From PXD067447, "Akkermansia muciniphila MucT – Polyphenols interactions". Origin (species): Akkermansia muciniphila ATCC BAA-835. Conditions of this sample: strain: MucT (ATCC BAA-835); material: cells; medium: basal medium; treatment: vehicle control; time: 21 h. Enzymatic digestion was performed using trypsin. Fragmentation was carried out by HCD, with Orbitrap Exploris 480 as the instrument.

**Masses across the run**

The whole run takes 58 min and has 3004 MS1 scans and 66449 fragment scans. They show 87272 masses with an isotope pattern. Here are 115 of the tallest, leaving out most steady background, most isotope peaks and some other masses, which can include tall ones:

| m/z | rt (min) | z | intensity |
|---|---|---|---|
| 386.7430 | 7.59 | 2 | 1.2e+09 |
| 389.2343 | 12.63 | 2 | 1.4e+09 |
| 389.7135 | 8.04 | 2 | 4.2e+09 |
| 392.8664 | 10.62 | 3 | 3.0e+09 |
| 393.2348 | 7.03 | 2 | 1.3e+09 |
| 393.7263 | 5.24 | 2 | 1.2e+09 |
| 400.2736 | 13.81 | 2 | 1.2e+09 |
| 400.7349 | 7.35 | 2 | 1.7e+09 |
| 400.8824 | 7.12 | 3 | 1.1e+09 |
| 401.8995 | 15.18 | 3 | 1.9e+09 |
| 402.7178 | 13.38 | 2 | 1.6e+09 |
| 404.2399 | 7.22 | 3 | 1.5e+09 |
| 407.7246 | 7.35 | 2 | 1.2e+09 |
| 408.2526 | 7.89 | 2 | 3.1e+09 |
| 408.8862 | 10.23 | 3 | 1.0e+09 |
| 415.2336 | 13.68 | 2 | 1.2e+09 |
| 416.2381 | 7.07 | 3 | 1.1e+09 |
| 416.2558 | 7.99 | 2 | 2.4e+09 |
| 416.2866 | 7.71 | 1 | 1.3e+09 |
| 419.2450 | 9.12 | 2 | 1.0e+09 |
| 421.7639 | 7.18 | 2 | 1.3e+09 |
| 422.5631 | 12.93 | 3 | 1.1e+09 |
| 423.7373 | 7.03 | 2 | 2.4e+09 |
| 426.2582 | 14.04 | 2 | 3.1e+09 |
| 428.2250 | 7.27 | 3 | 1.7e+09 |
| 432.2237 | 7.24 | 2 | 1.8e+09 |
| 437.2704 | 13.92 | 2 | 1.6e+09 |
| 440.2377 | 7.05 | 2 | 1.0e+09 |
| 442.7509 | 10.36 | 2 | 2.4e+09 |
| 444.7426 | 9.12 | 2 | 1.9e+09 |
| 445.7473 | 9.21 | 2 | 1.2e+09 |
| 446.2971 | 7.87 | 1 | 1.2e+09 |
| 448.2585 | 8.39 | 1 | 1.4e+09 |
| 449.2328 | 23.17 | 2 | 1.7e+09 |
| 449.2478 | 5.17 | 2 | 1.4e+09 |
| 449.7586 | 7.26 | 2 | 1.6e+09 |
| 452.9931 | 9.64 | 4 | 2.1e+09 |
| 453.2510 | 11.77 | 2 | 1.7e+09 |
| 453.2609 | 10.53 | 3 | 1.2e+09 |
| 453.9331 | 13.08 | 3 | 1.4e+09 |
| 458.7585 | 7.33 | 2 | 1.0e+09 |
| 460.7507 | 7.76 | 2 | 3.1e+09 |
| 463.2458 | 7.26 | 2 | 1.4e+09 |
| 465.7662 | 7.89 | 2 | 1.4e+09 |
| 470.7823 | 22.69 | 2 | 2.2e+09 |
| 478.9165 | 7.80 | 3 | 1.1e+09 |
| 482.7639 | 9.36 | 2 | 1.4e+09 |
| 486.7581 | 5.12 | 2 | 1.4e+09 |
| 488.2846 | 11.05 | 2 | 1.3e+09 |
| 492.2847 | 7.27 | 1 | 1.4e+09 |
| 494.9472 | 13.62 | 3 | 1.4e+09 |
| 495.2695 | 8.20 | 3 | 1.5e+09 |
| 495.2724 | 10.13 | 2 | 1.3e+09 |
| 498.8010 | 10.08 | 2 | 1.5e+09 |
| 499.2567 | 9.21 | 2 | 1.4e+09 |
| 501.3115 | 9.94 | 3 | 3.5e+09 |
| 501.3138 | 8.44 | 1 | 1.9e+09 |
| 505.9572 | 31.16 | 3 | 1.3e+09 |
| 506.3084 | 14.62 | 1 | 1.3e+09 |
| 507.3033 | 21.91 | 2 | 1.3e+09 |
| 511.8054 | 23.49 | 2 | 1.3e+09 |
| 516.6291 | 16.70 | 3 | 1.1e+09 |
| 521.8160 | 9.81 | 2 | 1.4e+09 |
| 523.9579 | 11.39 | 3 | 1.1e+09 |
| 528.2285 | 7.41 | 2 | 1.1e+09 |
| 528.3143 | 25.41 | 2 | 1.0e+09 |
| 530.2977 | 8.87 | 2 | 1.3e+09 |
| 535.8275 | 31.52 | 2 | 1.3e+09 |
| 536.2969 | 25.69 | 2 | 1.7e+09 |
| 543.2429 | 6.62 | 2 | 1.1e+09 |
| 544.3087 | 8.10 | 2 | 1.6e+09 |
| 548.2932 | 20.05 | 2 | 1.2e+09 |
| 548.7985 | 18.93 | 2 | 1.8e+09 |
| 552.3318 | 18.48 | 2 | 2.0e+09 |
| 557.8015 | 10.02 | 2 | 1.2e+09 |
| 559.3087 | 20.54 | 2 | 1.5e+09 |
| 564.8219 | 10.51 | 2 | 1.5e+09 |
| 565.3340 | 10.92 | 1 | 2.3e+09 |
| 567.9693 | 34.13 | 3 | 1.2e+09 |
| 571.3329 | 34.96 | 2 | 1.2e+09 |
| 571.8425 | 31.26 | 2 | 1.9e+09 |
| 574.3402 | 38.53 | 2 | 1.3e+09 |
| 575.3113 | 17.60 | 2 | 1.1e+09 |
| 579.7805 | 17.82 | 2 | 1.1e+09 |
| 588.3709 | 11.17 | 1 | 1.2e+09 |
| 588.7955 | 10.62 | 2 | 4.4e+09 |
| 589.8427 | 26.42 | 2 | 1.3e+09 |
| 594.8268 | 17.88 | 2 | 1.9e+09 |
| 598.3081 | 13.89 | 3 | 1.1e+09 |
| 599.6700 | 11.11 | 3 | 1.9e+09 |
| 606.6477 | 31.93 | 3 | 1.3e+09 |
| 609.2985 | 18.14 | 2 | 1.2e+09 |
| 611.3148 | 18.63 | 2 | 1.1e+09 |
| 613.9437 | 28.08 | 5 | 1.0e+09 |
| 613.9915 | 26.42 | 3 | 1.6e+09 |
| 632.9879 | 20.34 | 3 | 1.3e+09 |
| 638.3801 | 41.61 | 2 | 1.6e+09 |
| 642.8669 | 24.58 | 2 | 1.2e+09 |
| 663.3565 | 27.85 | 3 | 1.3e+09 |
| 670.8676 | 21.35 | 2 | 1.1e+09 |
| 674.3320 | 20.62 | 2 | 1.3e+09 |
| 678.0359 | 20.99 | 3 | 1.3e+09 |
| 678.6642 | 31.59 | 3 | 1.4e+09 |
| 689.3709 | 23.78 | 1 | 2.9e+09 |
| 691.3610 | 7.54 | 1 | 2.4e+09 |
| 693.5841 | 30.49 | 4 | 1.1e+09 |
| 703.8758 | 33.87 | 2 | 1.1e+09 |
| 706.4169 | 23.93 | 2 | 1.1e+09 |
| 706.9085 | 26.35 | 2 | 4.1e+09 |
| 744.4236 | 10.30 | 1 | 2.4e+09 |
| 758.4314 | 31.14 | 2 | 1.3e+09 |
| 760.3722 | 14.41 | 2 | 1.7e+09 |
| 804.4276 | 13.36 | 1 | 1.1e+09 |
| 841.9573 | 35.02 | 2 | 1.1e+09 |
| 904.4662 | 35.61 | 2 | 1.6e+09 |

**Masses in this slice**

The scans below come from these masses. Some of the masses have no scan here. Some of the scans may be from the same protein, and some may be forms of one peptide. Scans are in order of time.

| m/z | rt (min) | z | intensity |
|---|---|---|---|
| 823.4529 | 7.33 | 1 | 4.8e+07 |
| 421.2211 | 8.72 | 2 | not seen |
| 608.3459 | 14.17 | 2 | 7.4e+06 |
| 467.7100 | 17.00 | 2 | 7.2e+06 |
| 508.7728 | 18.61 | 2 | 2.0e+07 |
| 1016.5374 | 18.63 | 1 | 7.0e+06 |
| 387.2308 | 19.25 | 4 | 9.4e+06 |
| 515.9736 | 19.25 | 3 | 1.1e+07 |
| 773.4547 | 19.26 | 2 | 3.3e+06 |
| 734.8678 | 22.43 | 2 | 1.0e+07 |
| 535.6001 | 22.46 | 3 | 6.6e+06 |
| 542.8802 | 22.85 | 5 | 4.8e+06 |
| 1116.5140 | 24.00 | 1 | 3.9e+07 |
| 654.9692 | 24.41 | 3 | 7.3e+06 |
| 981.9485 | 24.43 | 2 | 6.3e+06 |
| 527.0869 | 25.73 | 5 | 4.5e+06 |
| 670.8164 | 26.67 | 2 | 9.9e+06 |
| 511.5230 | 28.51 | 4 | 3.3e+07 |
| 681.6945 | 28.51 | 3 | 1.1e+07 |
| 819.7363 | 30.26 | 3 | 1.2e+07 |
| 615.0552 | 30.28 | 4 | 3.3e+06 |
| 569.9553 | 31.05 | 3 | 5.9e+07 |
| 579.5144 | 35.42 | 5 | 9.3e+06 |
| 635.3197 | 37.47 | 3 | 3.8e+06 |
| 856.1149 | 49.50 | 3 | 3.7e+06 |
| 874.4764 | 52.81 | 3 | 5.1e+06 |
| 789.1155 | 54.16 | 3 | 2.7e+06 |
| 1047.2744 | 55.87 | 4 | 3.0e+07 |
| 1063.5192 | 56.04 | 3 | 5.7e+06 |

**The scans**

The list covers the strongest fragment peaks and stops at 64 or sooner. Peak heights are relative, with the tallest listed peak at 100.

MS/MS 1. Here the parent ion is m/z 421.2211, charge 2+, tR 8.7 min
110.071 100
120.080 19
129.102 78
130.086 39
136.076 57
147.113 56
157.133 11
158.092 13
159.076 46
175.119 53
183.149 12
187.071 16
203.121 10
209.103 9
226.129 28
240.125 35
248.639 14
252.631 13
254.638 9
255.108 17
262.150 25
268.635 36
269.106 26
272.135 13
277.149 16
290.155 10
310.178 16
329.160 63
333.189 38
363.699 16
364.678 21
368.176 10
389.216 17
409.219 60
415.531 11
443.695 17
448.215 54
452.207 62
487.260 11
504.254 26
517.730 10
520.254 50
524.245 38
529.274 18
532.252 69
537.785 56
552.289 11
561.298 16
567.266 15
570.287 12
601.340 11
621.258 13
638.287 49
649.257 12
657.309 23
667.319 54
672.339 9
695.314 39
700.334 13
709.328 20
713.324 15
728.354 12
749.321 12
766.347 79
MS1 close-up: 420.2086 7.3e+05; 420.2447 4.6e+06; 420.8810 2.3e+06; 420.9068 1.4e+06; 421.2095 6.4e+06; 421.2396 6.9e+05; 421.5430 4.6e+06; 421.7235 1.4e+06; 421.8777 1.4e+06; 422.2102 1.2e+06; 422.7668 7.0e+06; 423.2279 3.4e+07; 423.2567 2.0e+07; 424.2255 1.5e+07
Candidate: IAHMVDR (0.99)
Protein: DNA 3'-5' helicase (Amuc_0971, B2UQR8)
Ions assigned:
ion	m/z
Imm-H	110.07
y5²⁺	329.16
b6	667.32
y1	175.12
y4	520.25
y5	657.31
y6²⁺	364.68
y3	389.22
y2-H2O	272.14
y1-NH3	158.09
y6	728.35
a2	157.13
b5	552.29
int(HMV)	368.18
Likely co-fragmented peptide: KVMHGANDFSR (3+, m/z 421.21): y2 262.15, y3 409.22, y4 524.25, y5 638.29, y6 709.33, y7 766.35

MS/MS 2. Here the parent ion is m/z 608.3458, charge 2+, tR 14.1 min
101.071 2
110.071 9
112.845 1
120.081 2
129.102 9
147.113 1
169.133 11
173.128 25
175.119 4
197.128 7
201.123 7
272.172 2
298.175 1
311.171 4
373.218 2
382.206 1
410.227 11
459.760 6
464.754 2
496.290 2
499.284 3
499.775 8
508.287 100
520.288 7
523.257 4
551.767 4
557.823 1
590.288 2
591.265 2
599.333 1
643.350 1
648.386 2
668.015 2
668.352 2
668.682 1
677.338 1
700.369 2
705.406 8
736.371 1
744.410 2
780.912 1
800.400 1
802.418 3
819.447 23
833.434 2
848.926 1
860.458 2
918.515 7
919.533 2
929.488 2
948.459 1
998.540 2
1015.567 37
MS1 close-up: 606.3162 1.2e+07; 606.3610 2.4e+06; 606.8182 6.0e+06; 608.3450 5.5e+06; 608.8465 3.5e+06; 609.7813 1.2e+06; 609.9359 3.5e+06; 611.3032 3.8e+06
Candidate: TVPVNGKFTPR (0.99)
Protein: Xaa-Pro aminopeptidase (Amuc_1106, B2UR47)
Ions assigned:
ion	m/z
y9²⁺	508.29
y9	1015.57
a2	173.13
y7	819.45
int(VP-CO)	169.13
y7²⁺	410.23
y6	705.41
y9-NH3²⁺	499.78
int(VP)	197.13
y4	520.29
b2	201.12
y8	918.52
y8²⁺	459.76
int(PVN)	311.17
y1	175.12
y7-NH3	802.42
y9-H2O²⁺	499.28
y3	373.22
y5	648.39
y2	272.17
y9-NH3	998.54
int(PVNGK)	496.29
Imm-F	120.08
y10²⁺	557.82
b3	298.18

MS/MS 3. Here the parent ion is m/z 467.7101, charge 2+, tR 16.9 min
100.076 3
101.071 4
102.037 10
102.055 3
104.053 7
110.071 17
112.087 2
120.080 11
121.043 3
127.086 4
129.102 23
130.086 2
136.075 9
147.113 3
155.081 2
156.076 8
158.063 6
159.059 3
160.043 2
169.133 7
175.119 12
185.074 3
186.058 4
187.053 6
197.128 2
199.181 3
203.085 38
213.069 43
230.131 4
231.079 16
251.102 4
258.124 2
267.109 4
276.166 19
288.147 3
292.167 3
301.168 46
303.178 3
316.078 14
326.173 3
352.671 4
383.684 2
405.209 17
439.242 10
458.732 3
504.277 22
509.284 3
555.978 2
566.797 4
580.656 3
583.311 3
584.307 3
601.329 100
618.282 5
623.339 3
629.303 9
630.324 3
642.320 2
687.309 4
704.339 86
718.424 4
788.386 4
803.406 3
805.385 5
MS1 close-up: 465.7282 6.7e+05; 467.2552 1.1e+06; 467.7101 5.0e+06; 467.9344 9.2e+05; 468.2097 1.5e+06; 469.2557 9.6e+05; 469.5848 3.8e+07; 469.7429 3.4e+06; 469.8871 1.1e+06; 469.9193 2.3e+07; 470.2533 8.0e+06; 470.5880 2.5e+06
Candidate: (+26)-CTCPVETR (0.90)
Protein: Xaa-Pro aminopeptidase (Amuc_1106, B2UR47)
Ions assigned:
ion	m/z
y5	601.33
y6	704.34
y5²⁺	301.17
b2-H2O	213.07
a2	203.09
y4	504.28
y2	276.17
y3	405.21
b2	231.08
b3-H2O	316.08
y1	175.12
a1	102.04
int(PV-CO)	169.13
y7	805.39
y6²⁺	352.67
y6-NH3	687.31
y5-NH3	584.31
Imm-E	102.06
int(PVE)	326.17
Imm-R-NH3	112.09
int(PV)	197.13

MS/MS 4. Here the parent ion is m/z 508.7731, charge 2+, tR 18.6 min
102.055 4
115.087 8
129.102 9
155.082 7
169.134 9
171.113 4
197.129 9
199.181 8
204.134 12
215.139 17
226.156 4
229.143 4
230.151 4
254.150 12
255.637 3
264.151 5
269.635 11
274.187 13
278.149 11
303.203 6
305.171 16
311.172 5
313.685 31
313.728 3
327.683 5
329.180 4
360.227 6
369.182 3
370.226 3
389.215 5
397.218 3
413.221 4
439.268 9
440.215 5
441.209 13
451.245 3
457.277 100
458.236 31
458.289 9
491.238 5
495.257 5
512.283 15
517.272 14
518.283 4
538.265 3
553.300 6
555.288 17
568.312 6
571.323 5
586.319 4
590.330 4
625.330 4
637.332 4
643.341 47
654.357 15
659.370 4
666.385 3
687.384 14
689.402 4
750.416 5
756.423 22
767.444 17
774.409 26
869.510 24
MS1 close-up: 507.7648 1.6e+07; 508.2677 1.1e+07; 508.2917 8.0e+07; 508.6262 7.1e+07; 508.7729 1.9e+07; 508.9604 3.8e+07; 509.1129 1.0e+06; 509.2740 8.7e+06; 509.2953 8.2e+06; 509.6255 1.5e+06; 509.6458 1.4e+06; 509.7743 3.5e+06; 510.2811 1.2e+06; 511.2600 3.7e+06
Candidate: ELSGIQDVR (0.90)
Protein: Xaa-Pro aminopeptidase (Amuc_1106, B2UR47)
Ions assigned:
ion	m/z
y7	774.41
a2	215.14
y4	517.27
y6	687.38
y2	274.19
y3	389.22
a1	102.06
Likely co-fragmented peptide: TKNNPVLIGEPGVGK (3+, m/z 508.29): y2 204.13, b2 230.15, y3 303.20, y4 360.23, y5 457.28, b4 458.24, b5 555.29, y6 586.32, y7 643.34, b6 654.36, y8 756.42, b7 767.44, y9 869.51

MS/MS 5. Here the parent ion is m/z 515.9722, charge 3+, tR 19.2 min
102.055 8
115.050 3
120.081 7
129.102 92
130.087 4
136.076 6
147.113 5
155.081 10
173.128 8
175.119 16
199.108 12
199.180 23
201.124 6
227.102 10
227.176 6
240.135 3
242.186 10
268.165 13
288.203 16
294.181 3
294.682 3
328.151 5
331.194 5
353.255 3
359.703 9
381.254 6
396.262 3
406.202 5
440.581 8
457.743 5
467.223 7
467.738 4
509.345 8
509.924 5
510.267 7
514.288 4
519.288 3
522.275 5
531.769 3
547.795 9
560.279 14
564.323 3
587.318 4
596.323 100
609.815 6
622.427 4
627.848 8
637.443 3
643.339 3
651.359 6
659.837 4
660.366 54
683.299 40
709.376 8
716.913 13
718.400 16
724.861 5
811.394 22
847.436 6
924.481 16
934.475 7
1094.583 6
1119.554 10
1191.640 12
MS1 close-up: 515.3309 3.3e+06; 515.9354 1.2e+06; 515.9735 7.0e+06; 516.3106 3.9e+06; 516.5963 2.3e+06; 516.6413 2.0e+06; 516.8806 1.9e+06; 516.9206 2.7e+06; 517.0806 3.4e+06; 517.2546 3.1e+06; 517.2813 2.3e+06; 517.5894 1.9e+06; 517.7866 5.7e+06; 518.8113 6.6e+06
Candidate: ILKPGILKSEYER (0.99)
Protein: Xaa-Pro aminopeptidase (Amuc_1106, B2UR47)
Ions assigned:
ion	m/z
y10²⁺	596.32
y11²⁺	660.37
y5	683.30
a2	199.18
y6	811.39
y1	175.12
y7	924.48
int(PGI)	268.17
y12²⁺	716.91
y10	1191.64
int(LK)	242.19
int(PG)	155.08
y9²⁺	547.80
y11³⁺	440.58
Imm-E	102.06
b5	509.35
y3	467.22
y9	1094.58
b2	227.18
Imm-Y	136.08
y11-H2O²⁺	651.36
y6²⁺	406.20
y10-H2O²⁺	587.32
b6	622.43
y8²⁺	519.29
int(LKPG)	396.26

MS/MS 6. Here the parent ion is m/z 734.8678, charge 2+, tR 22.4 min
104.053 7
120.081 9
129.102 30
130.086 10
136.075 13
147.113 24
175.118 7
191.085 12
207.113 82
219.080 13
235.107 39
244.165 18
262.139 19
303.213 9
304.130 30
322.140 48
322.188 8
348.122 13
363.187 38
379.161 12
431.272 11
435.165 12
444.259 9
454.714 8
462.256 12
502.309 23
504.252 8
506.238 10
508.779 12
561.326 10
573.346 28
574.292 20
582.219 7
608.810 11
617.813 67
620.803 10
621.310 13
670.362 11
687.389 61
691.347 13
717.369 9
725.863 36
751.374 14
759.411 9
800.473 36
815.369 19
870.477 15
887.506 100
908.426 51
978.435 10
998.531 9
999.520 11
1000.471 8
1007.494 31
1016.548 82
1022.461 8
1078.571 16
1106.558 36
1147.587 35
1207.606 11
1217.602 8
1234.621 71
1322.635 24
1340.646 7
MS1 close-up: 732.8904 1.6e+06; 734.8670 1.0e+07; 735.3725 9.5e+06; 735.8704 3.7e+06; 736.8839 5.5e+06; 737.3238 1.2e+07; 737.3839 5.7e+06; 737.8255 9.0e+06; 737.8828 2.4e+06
Candidate: SFSMESLNAAQRK (0.99)
Protein: DNA 3'-5' helicase (Amuc_0971, B2UQR8)
Ions assigned:
ion	m/z
y8	887.51
y9	1016.55
a2	207.11
y11	1234.62
y11²⁺	617.81
y6	687.39
b3	322.14
b2	235.11
y7	800.47
precursor-H2O²⁺	725.86
y10	1147.59
b3-H2O	304.13
y1-H2O	129.10
y5	573.35
y1	147.11
y4	502.31
y10²⁺	574.29
y8-NH3	870.48
y12²⁺	691.35
int(SM)	219.08
int(SME)	348.12
int(SM-CO)	191.09
b4-H2O	435.17
y9²⁺	508.78
y11-H2O²⁺	608.81
y6-NH3	670.36
y9-NH3	999.52
y3	431.27
y1-NH3	130.09
Imm-F	120.08
y9-H2O	998.53
y2	303.21
y8²⁺	444.26
y11-NH3	1217.60
Imm-M	104.05
b5	582.22
Likely co-fragmented peptide: RFPGYATDVVTDK (2+, m/z 734.87): y2 262.14, y3 363.19, y4 462.26, y5 561.33, b5 621.31, b8 908.43, b9 1007.49, b10 1106.56, b11 1207.61, b12 1322.64

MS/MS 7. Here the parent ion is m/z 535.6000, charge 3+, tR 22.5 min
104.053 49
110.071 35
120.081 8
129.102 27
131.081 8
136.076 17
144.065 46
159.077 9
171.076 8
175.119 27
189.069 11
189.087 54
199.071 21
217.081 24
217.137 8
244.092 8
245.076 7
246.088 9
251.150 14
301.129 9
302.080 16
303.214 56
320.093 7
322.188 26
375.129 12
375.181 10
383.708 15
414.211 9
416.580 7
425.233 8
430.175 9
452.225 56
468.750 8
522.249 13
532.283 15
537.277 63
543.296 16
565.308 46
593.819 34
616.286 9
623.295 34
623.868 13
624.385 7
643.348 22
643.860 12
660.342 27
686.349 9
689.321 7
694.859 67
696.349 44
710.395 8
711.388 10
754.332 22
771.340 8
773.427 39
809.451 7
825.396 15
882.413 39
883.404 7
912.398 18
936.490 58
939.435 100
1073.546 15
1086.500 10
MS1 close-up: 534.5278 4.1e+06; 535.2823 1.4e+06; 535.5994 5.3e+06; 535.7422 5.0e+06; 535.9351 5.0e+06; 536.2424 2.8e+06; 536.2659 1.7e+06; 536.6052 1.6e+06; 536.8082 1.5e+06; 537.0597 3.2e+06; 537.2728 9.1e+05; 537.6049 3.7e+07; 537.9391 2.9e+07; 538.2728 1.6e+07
Candidate: DTCVLHYIQNDKR (0.99)
Protein: Xaa-Pro aminopeptidase (Amuc_1106, B2UR47)
Ions assigned:
ion	m/z
y11²⁺	694.86
y8²⁺	537.28
y7	936.49
y2	303.21
a2	189.09
y6	773.43
Imm-H	110.07
y9²⁺	593.82
y5	660.34
y1	175.12
b2	217.08
y10²⁺	643.35
b2-H2O	199.07
Imm-Y	136.08
b3-H2O	302.08
y8	1073.55
y4	532.28
int(LH)	251.15
int(LHY)	414.21
int(HY)	301.13
y11-NH3²⁺	686.35
y7²⁺	468.75
b3	320.09
Likely co-fragmented peptide: MGGEMLGGYR (2+, m/z 535.74): b2 189.07, b3 246.09, y4 452.23, y5 565.31, y6 696.35, y7 825.40, y8 882.41, y9 939.44

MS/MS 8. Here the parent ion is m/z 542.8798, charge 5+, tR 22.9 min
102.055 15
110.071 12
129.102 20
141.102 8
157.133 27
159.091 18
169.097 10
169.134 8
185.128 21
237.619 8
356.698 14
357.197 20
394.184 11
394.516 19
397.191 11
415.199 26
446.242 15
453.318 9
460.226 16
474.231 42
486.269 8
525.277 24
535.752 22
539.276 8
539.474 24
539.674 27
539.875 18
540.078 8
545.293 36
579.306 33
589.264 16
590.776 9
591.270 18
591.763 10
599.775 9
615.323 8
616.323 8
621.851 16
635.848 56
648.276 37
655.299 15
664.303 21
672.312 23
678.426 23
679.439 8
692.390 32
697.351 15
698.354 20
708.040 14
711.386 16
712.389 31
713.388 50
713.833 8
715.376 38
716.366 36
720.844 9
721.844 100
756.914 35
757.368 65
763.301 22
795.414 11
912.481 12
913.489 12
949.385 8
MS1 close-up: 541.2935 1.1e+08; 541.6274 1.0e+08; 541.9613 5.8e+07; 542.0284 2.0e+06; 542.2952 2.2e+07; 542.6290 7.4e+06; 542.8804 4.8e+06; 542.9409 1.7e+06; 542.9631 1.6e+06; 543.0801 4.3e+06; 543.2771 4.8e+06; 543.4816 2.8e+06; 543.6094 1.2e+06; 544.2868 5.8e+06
Candidate: RLSLEDRTWLLEQKESHENNGR (0.90)
Protein: Uncharacterized protein (Amuc_1034, B2UQX5)
Ions assigned:
ion	m/z
b10²⁺	635.85
b12²⁺	756.91
b9²⁺	579.31
b11²⁺	692.39
precursor-NH3⁵⁺ M+1	539.67
precursor-NH3⁵⁺	539.47
y9²⁺	535.75
y11²⁺	664.30
precursor-NH3⁵⁺ M+2	539.88
Imm-W	159.09
y10-NH3²⁺	591.27
y4	460.23
y5	589.26
b6-NH3	697.35
Imm-E	102.06
y11-H2O²⁺	655.30
b17³⁺	708.04
Imm-H	110.07
y10-H2O²⁺	590.78
y12²⁺	720.84
b8²⁺	486.27
precursor-H2O⁵⁺	539.28
precursor-NH3⁵⁺ M+3	540.08

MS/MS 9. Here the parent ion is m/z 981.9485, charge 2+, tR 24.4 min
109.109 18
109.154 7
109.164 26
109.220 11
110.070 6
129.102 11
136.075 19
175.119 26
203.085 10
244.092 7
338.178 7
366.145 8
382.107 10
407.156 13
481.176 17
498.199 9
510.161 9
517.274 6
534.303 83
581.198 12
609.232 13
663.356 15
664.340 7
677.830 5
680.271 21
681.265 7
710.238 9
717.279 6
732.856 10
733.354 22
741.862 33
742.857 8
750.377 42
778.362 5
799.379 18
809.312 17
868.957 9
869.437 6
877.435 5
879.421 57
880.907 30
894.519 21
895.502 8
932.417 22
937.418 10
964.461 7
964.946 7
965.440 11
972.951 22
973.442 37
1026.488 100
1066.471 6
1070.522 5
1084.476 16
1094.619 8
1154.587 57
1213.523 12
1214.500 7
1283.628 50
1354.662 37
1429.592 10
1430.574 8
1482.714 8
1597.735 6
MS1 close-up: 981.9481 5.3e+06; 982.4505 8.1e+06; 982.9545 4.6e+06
Candidate: VCYDQAEKFESEPVYR (0.99)
Protein: Uncharacterized protein (Amuc_1034, B2UQX5)
Ions assigned:
ion	m/z
y8	1026.49
y4	534.30
y7	879.42
y9	1154.59
y10	1283.63
y6	750.38
precursor-NH3²⁺	973.44
y11	1354.66
y12²⁺	741.86
y14²⁺	880.91
y1	175.12
y15²⁺	932.42
y6-NH3	733.35
precursor-H2O²⁺	972.95
b6	680.27
Imm-Y	136.08
y13²⁺	799.38
b7	809.31
b4	481.18
b9	1084.48
y5	663.36
int(YDQ)	407.16
b5	609.23
b10	1213.52
b8	937.42
b12	1429.59
b2	203.09
y12-H2O²⁺	732.86
int(CYD)	382.11
int(CYDQ)	510.16
y12	1482.71
b3	366.15
y2	338.18
int(DQ)	244.09
y13	1597.74
b9-H2O	1066.47
y4-NH3	517.27
y11²⁺	677.83

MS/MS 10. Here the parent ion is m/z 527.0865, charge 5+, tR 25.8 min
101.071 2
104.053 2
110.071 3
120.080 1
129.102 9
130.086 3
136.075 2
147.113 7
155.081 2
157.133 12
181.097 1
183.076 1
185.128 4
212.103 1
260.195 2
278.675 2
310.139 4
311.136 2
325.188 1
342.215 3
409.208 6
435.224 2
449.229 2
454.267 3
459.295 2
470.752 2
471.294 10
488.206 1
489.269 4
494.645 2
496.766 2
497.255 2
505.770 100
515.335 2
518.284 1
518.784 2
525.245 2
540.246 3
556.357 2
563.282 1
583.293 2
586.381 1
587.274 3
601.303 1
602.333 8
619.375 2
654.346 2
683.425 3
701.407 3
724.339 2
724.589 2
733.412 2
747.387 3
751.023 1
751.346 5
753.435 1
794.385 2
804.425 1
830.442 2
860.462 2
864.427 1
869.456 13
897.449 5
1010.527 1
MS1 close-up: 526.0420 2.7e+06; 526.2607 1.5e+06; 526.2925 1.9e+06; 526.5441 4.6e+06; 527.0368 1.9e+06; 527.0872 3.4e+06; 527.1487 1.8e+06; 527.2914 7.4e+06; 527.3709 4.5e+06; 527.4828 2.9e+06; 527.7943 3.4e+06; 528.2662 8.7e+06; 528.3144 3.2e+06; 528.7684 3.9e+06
Candidate: EAQSTGKPILIWFHHSVGSPPSKK (0.90)
Protein: Uncharacterized protein (Amuc_1034, B2UQX5)
Ions assigned:
ion	m/z
y1-H2O	129.10
y1	147.11
y1-NH3	130.09
Imm-H	110.07
y13²⁺	747.39
y4	459.30
b3-H2O	311.14
y5²⁺	278.68
Imm-Q	101.07
y15²⁺	860.46
y12²⁺	654.35
Imm-F	120.08
b2-H2O	183.08

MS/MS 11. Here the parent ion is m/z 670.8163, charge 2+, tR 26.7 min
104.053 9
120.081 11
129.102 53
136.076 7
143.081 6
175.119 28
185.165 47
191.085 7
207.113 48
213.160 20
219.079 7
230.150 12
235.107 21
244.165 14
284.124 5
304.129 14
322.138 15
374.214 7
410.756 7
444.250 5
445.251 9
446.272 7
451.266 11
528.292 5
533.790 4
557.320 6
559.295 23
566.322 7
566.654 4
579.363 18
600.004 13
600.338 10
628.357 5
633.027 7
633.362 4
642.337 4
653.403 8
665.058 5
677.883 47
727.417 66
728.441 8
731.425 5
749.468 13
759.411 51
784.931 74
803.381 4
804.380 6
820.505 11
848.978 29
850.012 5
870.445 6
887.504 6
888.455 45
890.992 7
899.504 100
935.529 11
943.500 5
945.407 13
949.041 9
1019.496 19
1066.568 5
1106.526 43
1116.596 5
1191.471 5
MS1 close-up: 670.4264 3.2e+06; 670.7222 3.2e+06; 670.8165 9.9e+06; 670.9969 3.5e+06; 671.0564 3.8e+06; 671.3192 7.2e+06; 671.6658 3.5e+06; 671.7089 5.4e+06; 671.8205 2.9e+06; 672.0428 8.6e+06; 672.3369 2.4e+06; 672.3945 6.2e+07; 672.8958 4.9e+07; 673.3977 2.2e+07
Against scan 6, this peptide measures about 128.10 Da lighter. Shared peaks include that scan's b2 and b3. Moved by the same mass: that scan's y4 to 374.21 (y3 here), y5 to 445.25 (y4 here), y6 to 559.30 (y5 here), y8 to 759.41 (y7 here), y9 to 888.46 (y8 here).
Candidate: SFSMESLNAAQR (0.99)
Protein: DNA 3'-5' helicase (Amuc_0971, B2UQR8)
Ions assigned:
ion	m/z
y7	759.41
a2	207.11
y8	888.46
y10	1106.53
y1	175.12
y5	559.30
b2	235.11
y9	1019.50
b3	322.14
b3-H2O	304.13
Imm-F	120.08
Imm-M	104.05
y4	445.25
y3	374.21
y8-H2O	870.45

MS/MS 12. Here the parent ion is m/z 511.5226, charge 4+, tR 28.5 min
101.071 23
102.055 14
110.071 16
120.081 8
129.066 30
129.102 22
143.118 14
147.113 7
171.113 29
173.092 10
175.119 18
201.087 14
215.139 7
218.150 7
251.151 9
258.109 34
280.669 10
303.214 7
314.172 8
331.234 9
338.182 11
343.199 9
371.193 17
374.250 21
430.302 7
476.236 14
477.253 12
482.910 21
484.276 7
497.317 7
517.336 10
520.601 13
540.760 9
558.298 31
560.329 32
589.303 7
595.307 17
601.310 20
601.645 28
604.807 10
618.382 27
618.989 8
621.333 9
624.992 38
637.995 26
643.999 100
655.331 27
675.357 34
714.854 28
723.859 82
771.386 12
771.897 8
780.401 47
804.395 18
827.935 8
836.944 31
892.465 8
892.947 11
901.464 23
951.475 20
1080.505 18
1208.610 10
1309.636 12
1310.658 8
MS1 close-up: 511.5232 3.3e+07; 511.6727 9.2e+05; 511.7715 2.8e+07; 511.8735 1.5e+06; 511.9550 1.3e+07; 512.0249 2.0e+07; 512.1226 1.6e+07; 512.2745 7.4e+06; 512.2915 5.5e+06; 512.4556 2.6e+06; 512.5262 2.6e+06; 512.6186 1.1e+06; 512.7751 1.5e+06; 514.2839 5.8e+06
Candidate: LGAELLHTKEFEDWAKR (0.99)
Protein: Uncharacterized protein (Amuc_1034, B2UQX5)
Ions assigned:
ion	m/z
y16³⁺	644.00
y11²⁺	723.86
y12²⁺	780.40
y15³⁺	624.99
y5	675.36
int(GAE)	258.11
y4	560.33
y13²⁺	836.94
y13³⁺	558.30
int(GA)	129.07
b2	171.11
y14³⁺ M+1	601.65
y11-H2O²⁺	714.85
y10²⁺	655.33
y14²⁺	901.46
int(GA-CO)	101.07
y3	374.25
y11³⁺	482.91
y14³⁺	601.31
y7	951.48
y6	804.40
y8	1080.51
y1	175.12
b4	371.19
Imm-H	110.07
int(AE)	201.09
a2	143.12
Imm-E	102.06
y7²⁺	476.24
y12³⁺	520.60
y14-NH3²⁺	892.95
y5²⁺	338.18
y4²⁺	280.67
y9	1208.61
int(AE-CO)	173.09
y9²⁺	604.81
y8²⁺	540.76
int(LH)	251.15
a4	343.20
y14-H2O²⁺	892.47
int(AEL)	314.17
Imm-F	120.08
y13-H2O²⁺	827.94
y12-NH3²⁺	771.90
b5	484.28
y2	303.21

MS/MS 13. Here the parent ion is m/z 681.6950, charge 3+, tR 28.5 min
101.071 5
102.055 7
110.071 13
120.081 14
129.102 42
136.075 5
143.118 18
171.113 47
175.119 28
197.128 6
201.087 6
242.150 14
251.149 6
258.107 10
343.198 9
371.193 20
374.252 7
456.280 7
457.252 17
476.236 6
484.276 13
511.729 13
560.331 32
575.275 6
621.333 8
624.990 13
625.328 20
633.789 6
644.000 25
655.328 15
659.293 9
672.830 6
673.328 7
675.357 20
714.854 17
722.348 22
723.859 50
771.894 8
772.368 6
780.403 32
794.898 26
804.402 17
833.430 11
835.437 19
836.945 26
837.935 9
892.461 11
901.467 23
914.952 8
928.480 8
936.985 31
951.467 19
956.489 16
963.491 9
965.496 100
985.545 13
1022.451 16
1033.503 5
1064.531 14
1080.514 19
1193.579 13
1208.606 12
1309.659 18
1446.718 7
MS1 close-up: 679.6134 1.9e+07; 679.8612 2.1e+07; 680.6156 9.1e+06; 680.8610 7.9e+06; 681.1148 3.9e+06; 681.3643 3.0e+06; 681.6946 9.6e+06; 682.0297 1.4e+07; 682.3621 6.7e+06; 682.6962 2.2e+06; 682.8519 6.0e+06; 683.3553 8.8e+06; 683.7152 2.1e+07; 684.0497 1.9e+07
The same neutral mass as scan 12, in a different charge state and at about the same time. Recurring here: that scan's y9, y10²⁺, y11²⁺, y12²⁺, y13²⁺, y14²⁺, y15³⁺ and y16³⁺.
Candidate: LGAELLHTKEFEDWAKR (0.99)
Protein: Uncharacterized protein (Amuc_1034, B2UQX5)
Ions assigned:
ion	m/z
y16²⁺	965.50
y11²⁺	723.86
b2	171.11
y12²⁺	780.40
y4	560.33
y15²⁺	936.99
y1	175.12
y13²⁺	836.95
y16³⁺	644.00
y14²⁺	901.47
b4	371.19
y5	675.36
y15³⁺ M+1	625.33
y8	1080.51
y7	951.47
y10	1309.66
a2	143.12
y11-H2O²⁺	714.85
y6	804.40
y16-H2O²⁺	956.49
y10²⁺	655.33
Imm-F	120.08
b3	242.15
y15³⁺	624.99
Imm-H	110.07
b5	484.28
y9	1208.61
y14-H2O²⁺	892.46
int(GAE)	258.11
a4	343.20
y15-NH3²⁺	928.48
y12-NH3²⁺	771.89
a5	456.28
Imm-E	102.06
y3	374.25
y11	1446.72
int(LH)	251.15
int(AE)	201.09
y7²⁺	476.24

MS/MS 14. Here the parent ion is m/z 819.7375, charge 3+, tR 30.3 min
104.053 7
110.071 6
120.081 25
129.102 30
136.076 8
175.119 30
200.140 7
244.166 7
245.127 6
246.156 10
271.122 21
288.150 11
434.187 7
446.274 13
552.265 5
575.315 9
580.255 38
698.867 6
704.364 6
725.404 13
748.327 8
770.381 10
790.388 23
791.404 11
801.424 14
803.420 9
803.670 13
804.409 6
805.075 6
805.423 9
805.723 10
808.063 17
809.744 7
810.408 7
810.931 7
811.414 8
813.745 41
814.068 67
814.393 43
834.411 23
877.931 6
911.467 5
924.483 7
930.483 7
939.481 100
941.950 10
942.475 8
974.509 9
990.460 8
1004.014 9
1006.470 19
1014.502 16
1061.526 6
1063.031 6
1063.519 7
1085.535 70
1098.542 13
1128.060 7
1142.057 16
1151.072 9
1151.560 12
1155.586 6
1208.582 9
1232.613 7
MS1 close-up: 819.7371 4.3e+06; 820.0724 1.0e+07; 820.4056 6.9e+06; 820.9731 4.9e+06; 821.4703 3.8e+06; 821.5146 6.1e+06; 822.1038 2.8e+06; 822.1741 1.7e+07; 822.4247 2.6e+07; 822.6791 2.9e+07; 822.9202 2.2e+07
Candidate: MRYEPLPSSFFAGNREELASR (0.99)
Protein: Xaa-Pro aminopeptidase (Amuc_1106, B2UR47)
Ions assigned:
ion	m/z
y17²⁺	939.48
y19²⁺	1085.54
precursor-NH3³⁺	814.07
precursor-H2O³⁺	813.75
b4	580.26
y1	175.12
Imm-F	120.08
b6	790.39
y15²⁺	834.41
b2-NH3	271.12
b17²⁺	1006.47
b20²⁺	1142.06
y9-NH3	1014.50
b19²⁺	1098.54
y4	446.27
b2	288.15
b16²⁺	941.95
y18²⁺	1004.01
y8	974.51
b10	1208.58
y5	575.32
Imm-Y	136.08
b3-NH3	434.19
y17-H2O²⁺	930.48
y11-NH3	1232.61
Imm-M	104.05
b18²⁺	1063.03
y2-NH3	245.13
b9	1061.53
y6	704.36
a4	552.27

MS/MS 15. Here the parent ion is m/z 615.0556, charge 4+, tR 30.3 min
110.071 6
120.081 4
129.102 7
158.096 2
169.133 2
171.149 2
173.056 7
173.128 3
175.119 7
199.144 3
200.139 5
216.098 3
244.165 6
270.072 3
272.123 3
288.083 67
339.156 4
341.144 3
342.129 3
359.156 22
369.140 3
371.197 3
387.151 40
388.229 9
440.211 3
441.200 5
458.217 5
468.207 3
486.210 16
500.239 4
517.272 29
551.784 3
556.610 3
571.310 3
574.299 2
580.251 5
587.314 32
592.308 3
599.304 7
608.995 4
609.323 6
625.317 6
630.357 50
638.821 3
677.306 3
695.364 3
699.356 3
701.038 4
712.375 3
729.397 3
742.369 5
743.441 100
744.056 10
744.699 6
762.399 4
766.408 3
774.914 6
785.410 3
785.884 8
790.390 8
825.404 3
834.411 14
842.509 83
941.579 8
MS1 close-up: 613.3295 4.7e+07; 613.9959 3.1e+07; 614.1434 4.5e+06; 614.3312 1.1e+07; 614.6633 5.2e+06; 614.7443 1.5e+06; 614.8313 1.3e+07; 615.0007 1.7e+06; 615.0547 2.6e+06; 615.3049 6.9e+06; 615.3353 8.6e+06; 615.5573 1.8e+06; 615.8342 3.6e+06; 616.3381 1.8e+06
Same neutral mass as scan 14, at another charge and at about the same time. Recurring here: scan 14's b4, b6, y1 and y15²⁺.
Candidate: MRYEPLPSSFFAGNREELASR (0.90)
Protein: Xaa-Pro aminopeptidase (Amuc_1106, B2UR47)
Ions assigned:
ion	m/z
y15²⁺	834.41
y14²⁺	785.88
b6	790.39
y1	175.12
y11²⁺	625.32
b4	580.25
a6	762.40
Imm-F	120.08
b5²⁺	339.16
y10²⁺	551.78
y15³⁺	556.61
y15-H2O²⁺	825.40
b5	677.31

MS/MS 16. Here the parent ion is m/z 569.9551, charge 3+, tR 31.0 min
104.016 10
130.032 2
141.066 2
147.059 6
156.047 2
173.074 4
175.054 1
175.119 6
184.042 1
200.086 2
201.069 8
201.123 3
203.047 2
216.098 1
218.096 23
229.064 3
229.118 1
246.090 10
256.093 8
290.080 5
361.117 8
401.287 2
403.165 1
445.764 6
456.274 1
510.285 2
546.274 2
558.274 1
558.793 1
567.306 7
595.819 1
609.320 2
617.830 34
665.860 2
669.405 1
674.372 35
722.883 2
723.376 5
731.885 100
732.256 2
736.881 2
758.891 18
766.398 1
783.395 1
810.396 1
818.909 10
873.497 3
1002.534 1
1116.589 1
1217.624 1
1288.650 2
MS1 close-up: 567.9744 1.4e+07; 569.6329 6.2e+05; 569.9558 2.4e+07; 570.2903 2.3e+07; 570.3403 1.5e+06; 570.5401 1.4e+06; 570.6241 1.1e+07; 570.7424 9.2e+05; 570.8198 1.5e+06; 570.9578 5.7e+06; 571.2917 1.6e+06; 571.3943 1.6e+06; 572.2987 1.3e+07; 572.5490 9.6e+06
Candidate: AC(pam)DITNEGFRELLR (0.75)
Protein: Xaa-Pro aminopeptidase (Amuc_1106, B2UR47), if the peptide is right
Ions assigned:
ion	m/z
y12²⁺	731.89
y11²⁺	674.37
y10²⁺	617.83
a2	218.10
b2	246.09
y13²⁺	818.91
b3	361.12
y9²⁺	567.31
y7²⁺	445.76
y1	175.12
y12-NH3²⁺	723.38
int(C(pam)D)	290.08
y7-NH3	873.50
int(DI-CO)	201.12
y10-NH3²⁺	609.32
y12-H2O²⁺	722.88
y13³⁺	546.27
y3	401.29
y11-NH3²⁺	665.86
y8²⁺	510.29
int(DI)	229.12
y13-NH3²⁺	810.40
y10-NH3	1217.62
y9-NH3	1116.59
y8-NH3	1002.53
int(TN)	216.10
y9-NH3²⁺	558.79
y5-NH3	669.41
int(C(pam)DI)	403.17

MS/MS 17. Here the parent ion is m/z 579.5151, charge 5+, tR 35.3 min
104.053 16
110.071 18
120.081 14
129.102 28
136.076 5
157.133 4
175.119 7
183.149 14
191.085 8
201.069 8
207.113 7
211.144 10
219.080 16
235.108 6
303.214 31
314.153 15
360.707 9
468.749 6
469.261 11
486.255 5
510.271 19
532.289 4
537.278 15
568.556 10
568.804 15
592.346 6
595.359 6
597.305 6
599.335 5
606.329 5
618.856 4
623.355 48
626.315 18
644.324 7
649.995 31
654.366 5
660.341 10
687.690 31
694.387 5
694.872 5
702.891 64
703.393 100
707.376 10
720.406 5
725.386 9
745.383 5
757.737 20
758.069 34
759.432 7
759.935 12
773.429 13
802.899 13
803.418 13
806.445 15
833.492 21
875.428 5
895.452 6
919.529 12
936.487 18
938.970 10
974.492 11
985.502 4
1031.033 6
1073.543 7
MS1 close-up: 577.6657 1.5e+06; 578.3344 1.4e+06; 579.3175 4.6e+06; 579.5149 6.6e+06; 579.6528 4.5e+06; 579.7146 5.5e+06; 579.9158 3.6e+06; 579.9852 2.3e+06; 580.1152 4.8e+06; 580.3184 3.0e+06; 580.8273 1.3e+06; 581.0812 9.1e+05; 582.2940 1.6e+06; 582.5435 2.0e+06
Against scan 7, this peptide measures about 1288.76 Da heavier. Shared peaks include that scan's y2, y4, y5, y6, y7, y7²⁺, y8 and y8²⁺.
Candidate: KFSFLPIIASGKDTCVLHYIQNDKR (0.99)
Protein: Xaa-Pro aminopeptidase (Amuc_1106, B2UR47)
Ions assigned:
ion	m/z
b13²⁺ M+1	703.39
b13²⁺	702.89
b5	623.36
y20³⁺ M+1	758.07
y18³⁺	687.69
y2	303.21
y17³⁺	650.00
b7	833.49
y20³⁺	757.74
b4	510.27
y7	936.49
y16³⁺	626.32
Imm-H	110.07
y8²⁺	537.28
Imm-F	120.08
int(LP-CO)	183.15
y6	773.43
y13²⁺	802.90
y17²⁺	974.49
int(LP)	211.14
y5	660.34
y16²⁺	938.97
y19³⁺	725.39
b6²⁺	360.71
int(FS-CO)	207.11
y8	1073.54
y1	175.12
int(FS)	235.11
y15³⁺	597.31
y18²⁺	1031.03
a5	595.36
y7²⁺	468.75
y15²⁺	895.45
b13-NH3²⁺	694.39
b6	720.41
y12²⁺	745.38
b5-NH3	606.33
Imm-Y	136.08
y4	532.29
Likely co-fragmented peptide: MSIPSTSLLVDSMVKK (3+, m/z 579.32): b2 219.08, y5 592.35, y6 707.38, y7 806.45, y8 919.53

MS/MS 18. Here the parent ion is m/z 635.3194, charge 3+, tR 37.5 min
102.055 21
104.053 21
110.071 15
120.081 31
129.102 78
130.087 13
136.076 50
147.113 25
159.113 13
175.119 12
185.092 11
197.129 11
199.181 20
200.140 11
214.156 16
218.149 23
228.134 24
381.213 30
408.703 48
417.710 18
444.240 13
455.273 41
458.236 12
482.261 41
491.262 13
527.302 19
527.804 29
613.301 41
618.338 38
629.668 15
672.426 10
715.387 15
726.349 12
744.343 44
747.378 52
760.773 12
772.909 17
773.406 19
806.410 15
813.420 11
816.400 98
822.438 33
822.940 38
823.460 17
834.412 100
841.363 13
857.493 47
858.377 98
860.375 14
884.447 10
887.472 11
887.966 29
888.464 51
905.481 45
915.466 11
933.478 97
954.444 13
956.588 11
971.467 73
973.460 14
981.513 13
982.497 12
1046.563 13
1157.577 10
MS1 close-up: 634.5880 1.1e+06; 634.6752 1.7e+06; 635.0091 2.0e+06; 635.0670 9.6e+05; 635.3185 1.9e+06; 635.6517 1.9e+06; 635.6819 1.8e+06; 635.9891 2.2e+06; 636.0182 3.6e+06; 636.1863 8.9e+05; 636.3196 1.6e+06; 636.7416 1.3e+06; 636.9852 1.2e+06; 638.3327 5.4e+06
Candidate: QRAVYESVLNMMTYAK (0.99)
Protein: Xaa-Pro aminopeptidase (Amuc_1106, B2UR47)
Ions assigned:
ion	m/z
b7	834.41
y7	858.38
b7-H2O	816.40
b8	933.48
y1-H2O	129.10
y8	971.47
b6	747.38
Imm-Y	136.08
b7-H2O²⁺	408.70
a8	905.48
y6	744.34
y5	613.30
y4	482.26
b4	455.27
b5	618.34
y3	381.21
y1	147.11
int(LN)	228.13
y2	218.15
Imm-E	102.06
Imm-M	104.05
b7²⁺	417.71
a7	806.41
b9	1046.56
y1-NH3	130.09
y7-NH3	841.36
y8-NH3	954.44
b8-H2O²⁺	458.24
y2-H2O	200.14
b8-H2O	915.47
y10	1157.58

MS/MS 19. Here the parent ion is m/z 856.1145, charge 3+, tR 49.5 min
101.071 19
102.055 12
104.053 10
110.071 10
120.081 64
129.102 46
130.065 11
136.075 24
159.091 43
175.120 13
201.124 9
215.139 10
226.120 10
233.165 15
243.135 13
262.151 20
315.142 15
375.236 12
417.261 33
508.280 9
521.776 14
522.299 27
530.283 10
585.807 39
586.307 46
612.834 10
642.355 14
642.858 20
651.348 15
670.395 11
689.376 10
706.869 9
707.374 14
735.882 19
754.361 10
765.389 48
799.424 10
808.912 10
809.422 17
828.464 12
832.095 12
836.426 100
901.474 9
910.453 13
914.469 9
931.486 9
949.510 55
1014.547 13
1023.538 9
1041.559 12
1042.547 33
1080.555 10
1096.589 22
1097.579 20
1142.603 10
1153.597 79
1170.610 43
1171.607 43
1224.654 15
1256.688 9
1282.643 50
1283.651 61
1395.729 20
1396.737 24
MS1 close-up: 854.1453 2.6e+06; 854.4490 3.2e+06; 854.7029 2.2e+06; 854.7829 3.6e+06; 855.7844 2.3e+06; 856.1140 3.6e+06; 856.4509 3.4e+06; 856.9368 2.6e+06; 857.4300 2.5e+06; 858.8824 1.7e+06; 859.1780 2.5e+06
Candidate: FIRPGVGEWQIEGFLANEFISR at M+1 (0.99)
Protein: Xaa-Pro aminopeptidase (Amuc_1106, B2UR47)
Ions assigned:
ion	m/z
y7	836.43
y10	1153.60
Imm-F	120.08
y11 M+1	1283.65
y8	949.51
y11	1282.64
y6	765.39
b10²⁺ M+1	586.31
b10 M+1	1171.61
Imm-W	159.09
b10	1170.61
b10²⁺	585.81
b3	417.26
b9	1042.55
y4	522.30
y12 M+1	1396.74
y9	1096.59
b11²⁺ M+1	642.86
y12	1395.73
y2	262.15
Imm-Q	101.07
y5	651.35
a2	233.17
b12²⁺ M+1	707.37
b9²⁺	521.78
b11²⁺	642.36
y1	175.12
a9	1014.55
int(IE)	243.14
y3	375.24
Imm-E	102.06
int(IE-CO)	215.14
a10	1142.60
b14²⁺	808.91
b12²⁺	706.87
int(IS)	201.12

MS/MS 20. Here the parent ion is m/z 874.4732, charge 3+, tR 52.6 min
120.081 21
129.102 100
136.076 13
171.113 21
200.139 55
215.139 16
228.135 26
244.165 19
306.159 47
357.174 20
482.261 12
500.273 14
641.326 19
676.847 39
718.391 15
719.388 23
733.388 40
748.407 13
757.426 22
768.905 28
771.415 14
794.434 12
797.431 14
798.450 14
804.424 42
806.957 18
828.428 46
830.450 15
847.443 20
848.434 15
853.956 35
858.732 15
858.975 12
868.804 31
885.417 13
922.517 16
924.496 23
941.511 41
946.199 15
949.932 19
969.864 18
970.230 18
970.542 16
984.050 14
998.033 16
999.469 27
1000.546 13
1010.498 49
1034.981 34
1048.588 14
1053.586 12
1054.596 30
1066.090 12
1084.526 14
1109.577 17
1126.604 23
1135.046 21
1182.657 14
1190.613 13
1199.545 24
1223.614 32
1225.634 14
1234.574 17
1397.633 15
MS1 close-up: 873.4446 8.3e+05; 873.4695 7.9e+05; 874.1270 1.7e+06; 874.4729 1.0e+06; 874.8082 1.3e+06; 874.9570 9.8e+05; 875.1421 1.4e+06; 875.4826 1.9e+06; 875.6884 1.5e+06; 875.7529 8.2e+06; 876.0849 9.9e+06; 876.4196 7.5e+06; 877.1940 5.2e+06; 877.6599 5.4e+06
Candidate: ELKEKFPDAVLKNVYEILADMR (0.90)
Protein: Xaa-Pro aminopeptidase (Amuc_1106, B2UR47)
Ions assigned:
ion	m/z
y8	1010.50
y2	306.16
y10	1223.61
precursor-NH3³⁺	868.80
b6-H2O	757.43
Imm-F	120.08
y7	847.44
y9	1109.58
a2	215.14
y6	718.39
b4	500.27
b13-NH3²⁺	748.41
Imm-Y	136.08
b17-NH3²⁺	1000.55
b4-H2O	482.26

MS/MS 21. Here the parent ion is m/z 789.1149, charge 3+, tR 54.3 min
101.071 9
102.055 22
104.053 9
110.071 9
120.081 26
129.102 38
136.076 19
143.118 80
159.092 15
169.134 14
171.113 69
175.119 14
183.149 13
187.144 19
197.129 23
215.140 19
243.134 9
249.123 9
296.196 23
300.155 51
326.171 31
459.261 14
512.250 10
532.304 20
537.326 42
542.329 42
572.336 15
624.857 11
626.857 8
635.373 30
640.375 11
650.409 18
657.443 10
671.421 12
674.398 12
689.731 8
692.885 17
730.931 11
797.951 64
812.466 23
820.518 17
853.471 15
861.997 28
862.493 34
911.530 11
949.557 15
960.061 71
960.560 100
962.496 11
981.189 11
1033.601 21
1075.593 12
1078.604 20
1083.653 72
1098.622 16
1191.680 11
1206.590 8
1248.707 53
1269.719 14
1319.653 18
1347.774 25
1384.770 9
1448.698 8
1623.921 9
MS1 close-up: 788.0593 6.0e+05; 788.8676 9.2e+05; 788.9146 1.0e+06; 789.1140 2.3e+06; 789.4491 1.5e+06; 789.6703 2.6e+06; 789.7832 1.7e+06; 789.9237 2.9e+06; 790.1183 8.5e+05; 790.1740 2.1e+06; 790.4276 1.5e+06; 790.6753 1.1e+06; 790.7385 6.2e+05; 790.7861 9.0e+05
Candidate: GLEFPVVYLVGLEEGILPHKR (0.99)
Protein: DNA 3'-5' helicase (Amuc_0971, B2UQR8)
Ions assigned:
ion	m/z
y17²⁺ M+1	960.56
a2	143.12
y17²⁺	960.06
b2	171.11
y11	1248.71
b3	300.16
y4	537.33
y15²⁺ M+1	862.49
y15²⁺	862.00
Imm-F	120.08
y12	1347.77
int(PV)	197.13
int(PVV)	296.20
y14²⁺	812.47
Imm-E	102.06
y18²⁺	1033.60
y9	1078.60
Imm-Y	136.08
y5	650.41
y7	820.52
y8	949.56
int(PV-CO)	169.13
b12-H2O	1269.72
int(PVVY)	459.26
y1	175.12
y12²⁺	674.40
y16²⁺	911.53
y10	1191.68
y11²⁺	624.86
y13²⁺	730.93
Imm-H	110.07
y14	1623.92
int(LE)	243.13
Likely co-fragmented peptide: ITDYAERLIDELEPLDWPESIKLLQR (4+, m/z 789.67): b2 215.14, y5 657.44, b8 962.50, y9 1083.65, b11 1319.65

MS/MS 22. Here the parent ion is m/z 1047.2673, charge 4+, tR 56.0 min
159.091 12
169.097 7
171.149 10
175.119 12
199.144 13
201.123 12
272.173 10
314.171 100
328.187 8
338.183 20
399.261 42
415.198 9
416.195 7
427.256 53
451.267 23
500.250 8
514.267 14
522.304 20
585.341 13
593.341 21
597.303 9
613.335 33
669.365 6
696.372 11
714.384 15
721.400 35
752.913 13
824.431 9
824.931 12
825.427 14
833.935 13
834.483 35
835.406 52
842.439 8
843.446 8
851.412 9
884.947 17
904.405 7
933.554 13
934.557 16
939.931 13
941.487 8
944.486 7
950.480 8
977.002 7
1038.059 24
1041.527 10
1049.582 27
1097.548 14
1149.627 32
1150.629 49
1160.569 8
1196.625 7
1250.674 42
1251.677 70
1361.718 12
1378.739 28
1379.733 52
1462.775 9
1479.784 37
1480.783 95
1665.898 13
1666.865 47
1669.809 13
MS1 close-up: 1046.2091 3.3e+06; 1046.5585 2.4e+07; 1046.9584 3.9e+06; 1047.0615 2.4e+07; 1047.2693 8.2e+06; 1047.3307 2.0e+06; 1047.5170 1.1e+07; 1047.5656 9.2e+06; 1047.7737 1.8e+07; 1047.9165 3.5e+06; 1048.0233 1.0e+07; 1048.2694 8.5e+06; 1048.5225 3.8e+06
Candidate: ELSGIQDVRWTDEYDALLEALVPSASMVFVEANQHPR (0.90)
Protein: Xaa-Pro aminopeptidase (Amuc_1106, B2UR47)
Ions assigned:
ion	m/z
y15²⁺	835.41
y16²⁺	884.95
y9	1097.55
b16²⁺	939.93
y15	1669.81
y1	175.12
Imm-W	159.09
y2	272.17
y19²⁺	1041.53
y7	851.41
y17²⁺	941.49
y8	950.48
y10	1196.63
y18²⁺	977.00
b15²⁺	904.41
Likely co-fragmented peptide: VVDIWTQTTDVIQAALYR (2+, m/z 1046.56): b2 199.14, b3 314.17, y2 338.18, b4 427.26, y3 451.27, y4 522.30, y5 593.34, b5 613.34, b6 714.38, y6 721.40, y7 834.48, b7 842.44, y8 933.55, y10 1149.63, y11 1250.67, y12 1378.74, y13 1479.78

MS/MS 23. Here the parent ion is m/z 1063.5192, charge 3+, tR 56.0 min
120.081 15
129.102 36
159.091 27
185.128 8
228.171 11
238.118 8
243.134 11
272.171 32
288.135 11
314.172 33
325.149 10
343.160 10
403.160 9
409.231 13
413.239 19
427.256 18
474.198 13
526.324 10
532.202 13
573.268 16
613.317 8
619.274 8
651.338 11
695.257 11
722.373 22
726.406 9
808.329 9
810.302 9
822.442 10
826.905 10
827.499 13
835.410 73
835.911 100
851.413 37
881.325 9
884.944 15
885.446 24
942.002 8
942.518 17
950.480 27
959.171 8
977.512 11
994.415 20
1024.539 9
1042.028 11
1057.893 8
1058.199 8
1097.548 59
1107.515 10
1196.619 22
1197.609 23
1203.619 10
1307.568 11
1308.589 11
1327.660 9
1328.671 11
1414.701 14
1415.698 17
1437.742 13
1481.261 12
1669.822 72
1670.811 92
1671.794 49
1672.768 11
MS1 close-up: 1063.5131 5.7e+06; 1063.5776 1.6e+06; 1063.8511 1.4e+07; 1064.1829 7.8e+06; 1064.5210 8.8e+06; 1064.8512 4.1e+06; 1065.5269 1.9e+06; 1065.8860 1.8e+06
Compared with scan 22, the neutral mass is about 997.50 Da lighter. Shared peaks include that scan's y2, y7, y8, y9, y10, y15, y15²⁺ and y16²⁺.
Candidate: WTDEYDALLEALVPSASMVFVEANQHPR (0.99)
Protein: Xaa-Pro aminopeptidase (Amuc_1106, B2UR47)
Ions assigned:
ion	m/z
y15²⁺ M+1	835.91
y15 M+1	1670.81
y15²⁺	835.41
y15	1669.82
y9	1097.55
y7	851.41
int(LEA)	314.17
y2	272.17
y8	950.48
Imm-W	159.09
y16²⁺ M+1	885.45
y10	1196.62
y6	722.37
b8	994.42
int(DALL)	413.24
int(ALLE)	427.26
y12 M+1	1415.70
int(PSASMV)	573.27
Imm-F	120.08
y16²⁺	884.94
y12	1414.70
y3	409.23
b4	532.20
y5	651.34
b11	1307.57
int(LE)	243.13
b2	288.14
b5	695.26
y11 M+1	1328.67
y15-NH3²⁺	826.91
b9	1107.52
int(PSAS)	343.16
b3	403.16
b6	810.30
y11	1327.66
b7	881.33
int(AL)	185.13

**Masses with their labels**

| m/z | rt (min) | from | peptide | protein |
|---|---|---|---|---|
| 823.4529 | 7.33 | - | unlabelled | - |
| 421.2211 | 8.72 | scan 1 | IAHMVDR | DNA 3'-5' helicase (B2UQR8) |
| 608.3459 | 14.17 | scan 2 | TVPVNGKFTPR | Xaa-Pro aminopeptidase (B2UR47) |
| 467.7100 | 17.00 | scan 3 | (+26)-CTCPVETR | Xaa-Pro aminopeptidase (B2UR47) |
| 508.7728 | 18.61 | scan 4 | ELSGIQDVR | Xaa-Pro aminopeptidase (B2UR47) |
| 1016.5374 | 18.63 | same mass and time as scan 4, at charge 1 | ELSGIQDVR | Xaa-Pro aminopeptidase (B2UR47) |
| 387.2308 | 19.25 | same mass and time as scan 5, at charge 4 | ILKPGILKSEYER | Xaa-Pro aminopeptidase (B2UR47) |
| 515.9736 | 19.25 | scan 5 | ILKPGILKSEYER | Xaa-Pro aminopeptidase (B2UR47) |
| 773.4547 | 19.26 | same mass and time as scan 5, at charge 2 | ILKPGILKSEYER | Xaa-Pro aminopeptidase (B2UR47) |
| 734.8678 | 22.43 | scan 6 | SFSMESLNAAQRK | DNA 3'-5' helicase (B2UQR8) |
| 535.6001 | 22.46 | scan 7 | DTCVLHYIQNDKR | Xaa-Pro aminopeptidase (B2UR47) |
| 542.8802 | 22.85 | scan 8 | RLSLEDRTWLLEQKESHENNGR | Uncharacterized protein (B2UQX5) |
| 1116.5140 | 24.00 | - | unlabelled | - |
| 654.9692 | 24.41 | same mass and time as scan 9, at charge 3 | VCYDQAEKFESEPVYR | Uncharacterized protein (B2UQX5) |
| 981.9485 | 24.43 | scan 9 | VCYDQAEKFESEPVYR | Uncharacterized protein (B2UQX5) |
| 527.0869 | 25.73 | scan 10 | EAQSTGKPILIWFHHSVGSPPSKK | Uncharacterized protein (B2UQX5) |
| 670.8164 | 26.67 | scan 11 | SFSMESLNAAQR | DNA 3'-5' helicase (B2UQR8) |
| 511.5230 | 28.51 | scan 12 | LGAELLHTKEFEDWAKR | Uncharacterized protein (B2UQX5) |
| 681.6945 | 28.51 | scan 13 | LGAELLHTKEFEDWAKR | Uncharacterized protein (B2UQX5) |
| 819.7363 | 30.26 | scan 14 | MRYEPLPSSFFAGNREELASR | Xaa-Pro aminopeptidase (B2UR47) |
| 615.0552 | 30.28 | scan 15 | MRYEPLPSSFFAGNREELASR | Xaa-Pro aminopeptidase (B2UR47) |
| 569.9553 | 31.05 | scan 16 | AC(pam)DITNEGFRELLR (uncertain) | Xaa-Pro aminopeptidase (B2UR47), if the peptide is right |
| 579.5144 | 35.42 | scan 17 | KFSFLPIIASGKDTCVLHYIQNDKR | Xaa-Pro aminopeptidase (B2UR47) |
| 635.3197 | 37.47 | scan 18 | QRAVYESVLNMMTYAK | Xaa-Pro aminopeptidase (B2UR47) |
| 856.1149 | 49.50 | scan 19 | FIRPGVGEWQIEGFLANEFISR at M+1 | Xaa-Pro aminopeptidase (B2UR47) |
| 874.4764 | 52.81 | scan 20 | ELKEKFPDAVLKNVYEILADMR | Xaa-Pro aminopeptidase (B2UR47) |
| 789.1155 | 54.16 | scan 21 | GLEFPVVYLVGLEEGILPHKR | DNA 3'-5' helicase (B2UQR8) |
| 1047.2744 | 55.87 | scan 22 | ELSGIQDVRWTDEYDALLEALVPSASMVFVEANQHPR | Xaa-Pro aminopeptidase (B2UR47) |
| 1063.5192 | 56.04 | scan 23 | WTDEYDALLEALVPSASMVFVEANQHPR | Xaa-Pro aminopeptidase (B2UR47) |

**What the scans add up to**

- Scans 1, 6, 11 and 21: 4 peptides of DNA 3'-5' helicase (Amuc_0971, B2UQR8). These scans cover residues 4-16, 43-49 and 559-579 of its 668 residues.
- Scans 2, 3, 4, 5, 7, 14, 15, 17, 18, 19, 20, 22 and 23: 12 peptides of Xaa-Pro aminopeptidase (Amuc_1106, B2UR47). These scans cover residues 1-21, 102-146, 153-174, 202-223, 227-251, 276-302 and 304-316 of its 427 residues. Scan 16 may belong here too.
- Scans 8, 9, 10, 12 and 13: 4 peptides of Uncharacterized protein (Amuc_1034, B2UQX5). These scans cover residues 121-161, 166-181 and 297-318 of its 327 residues.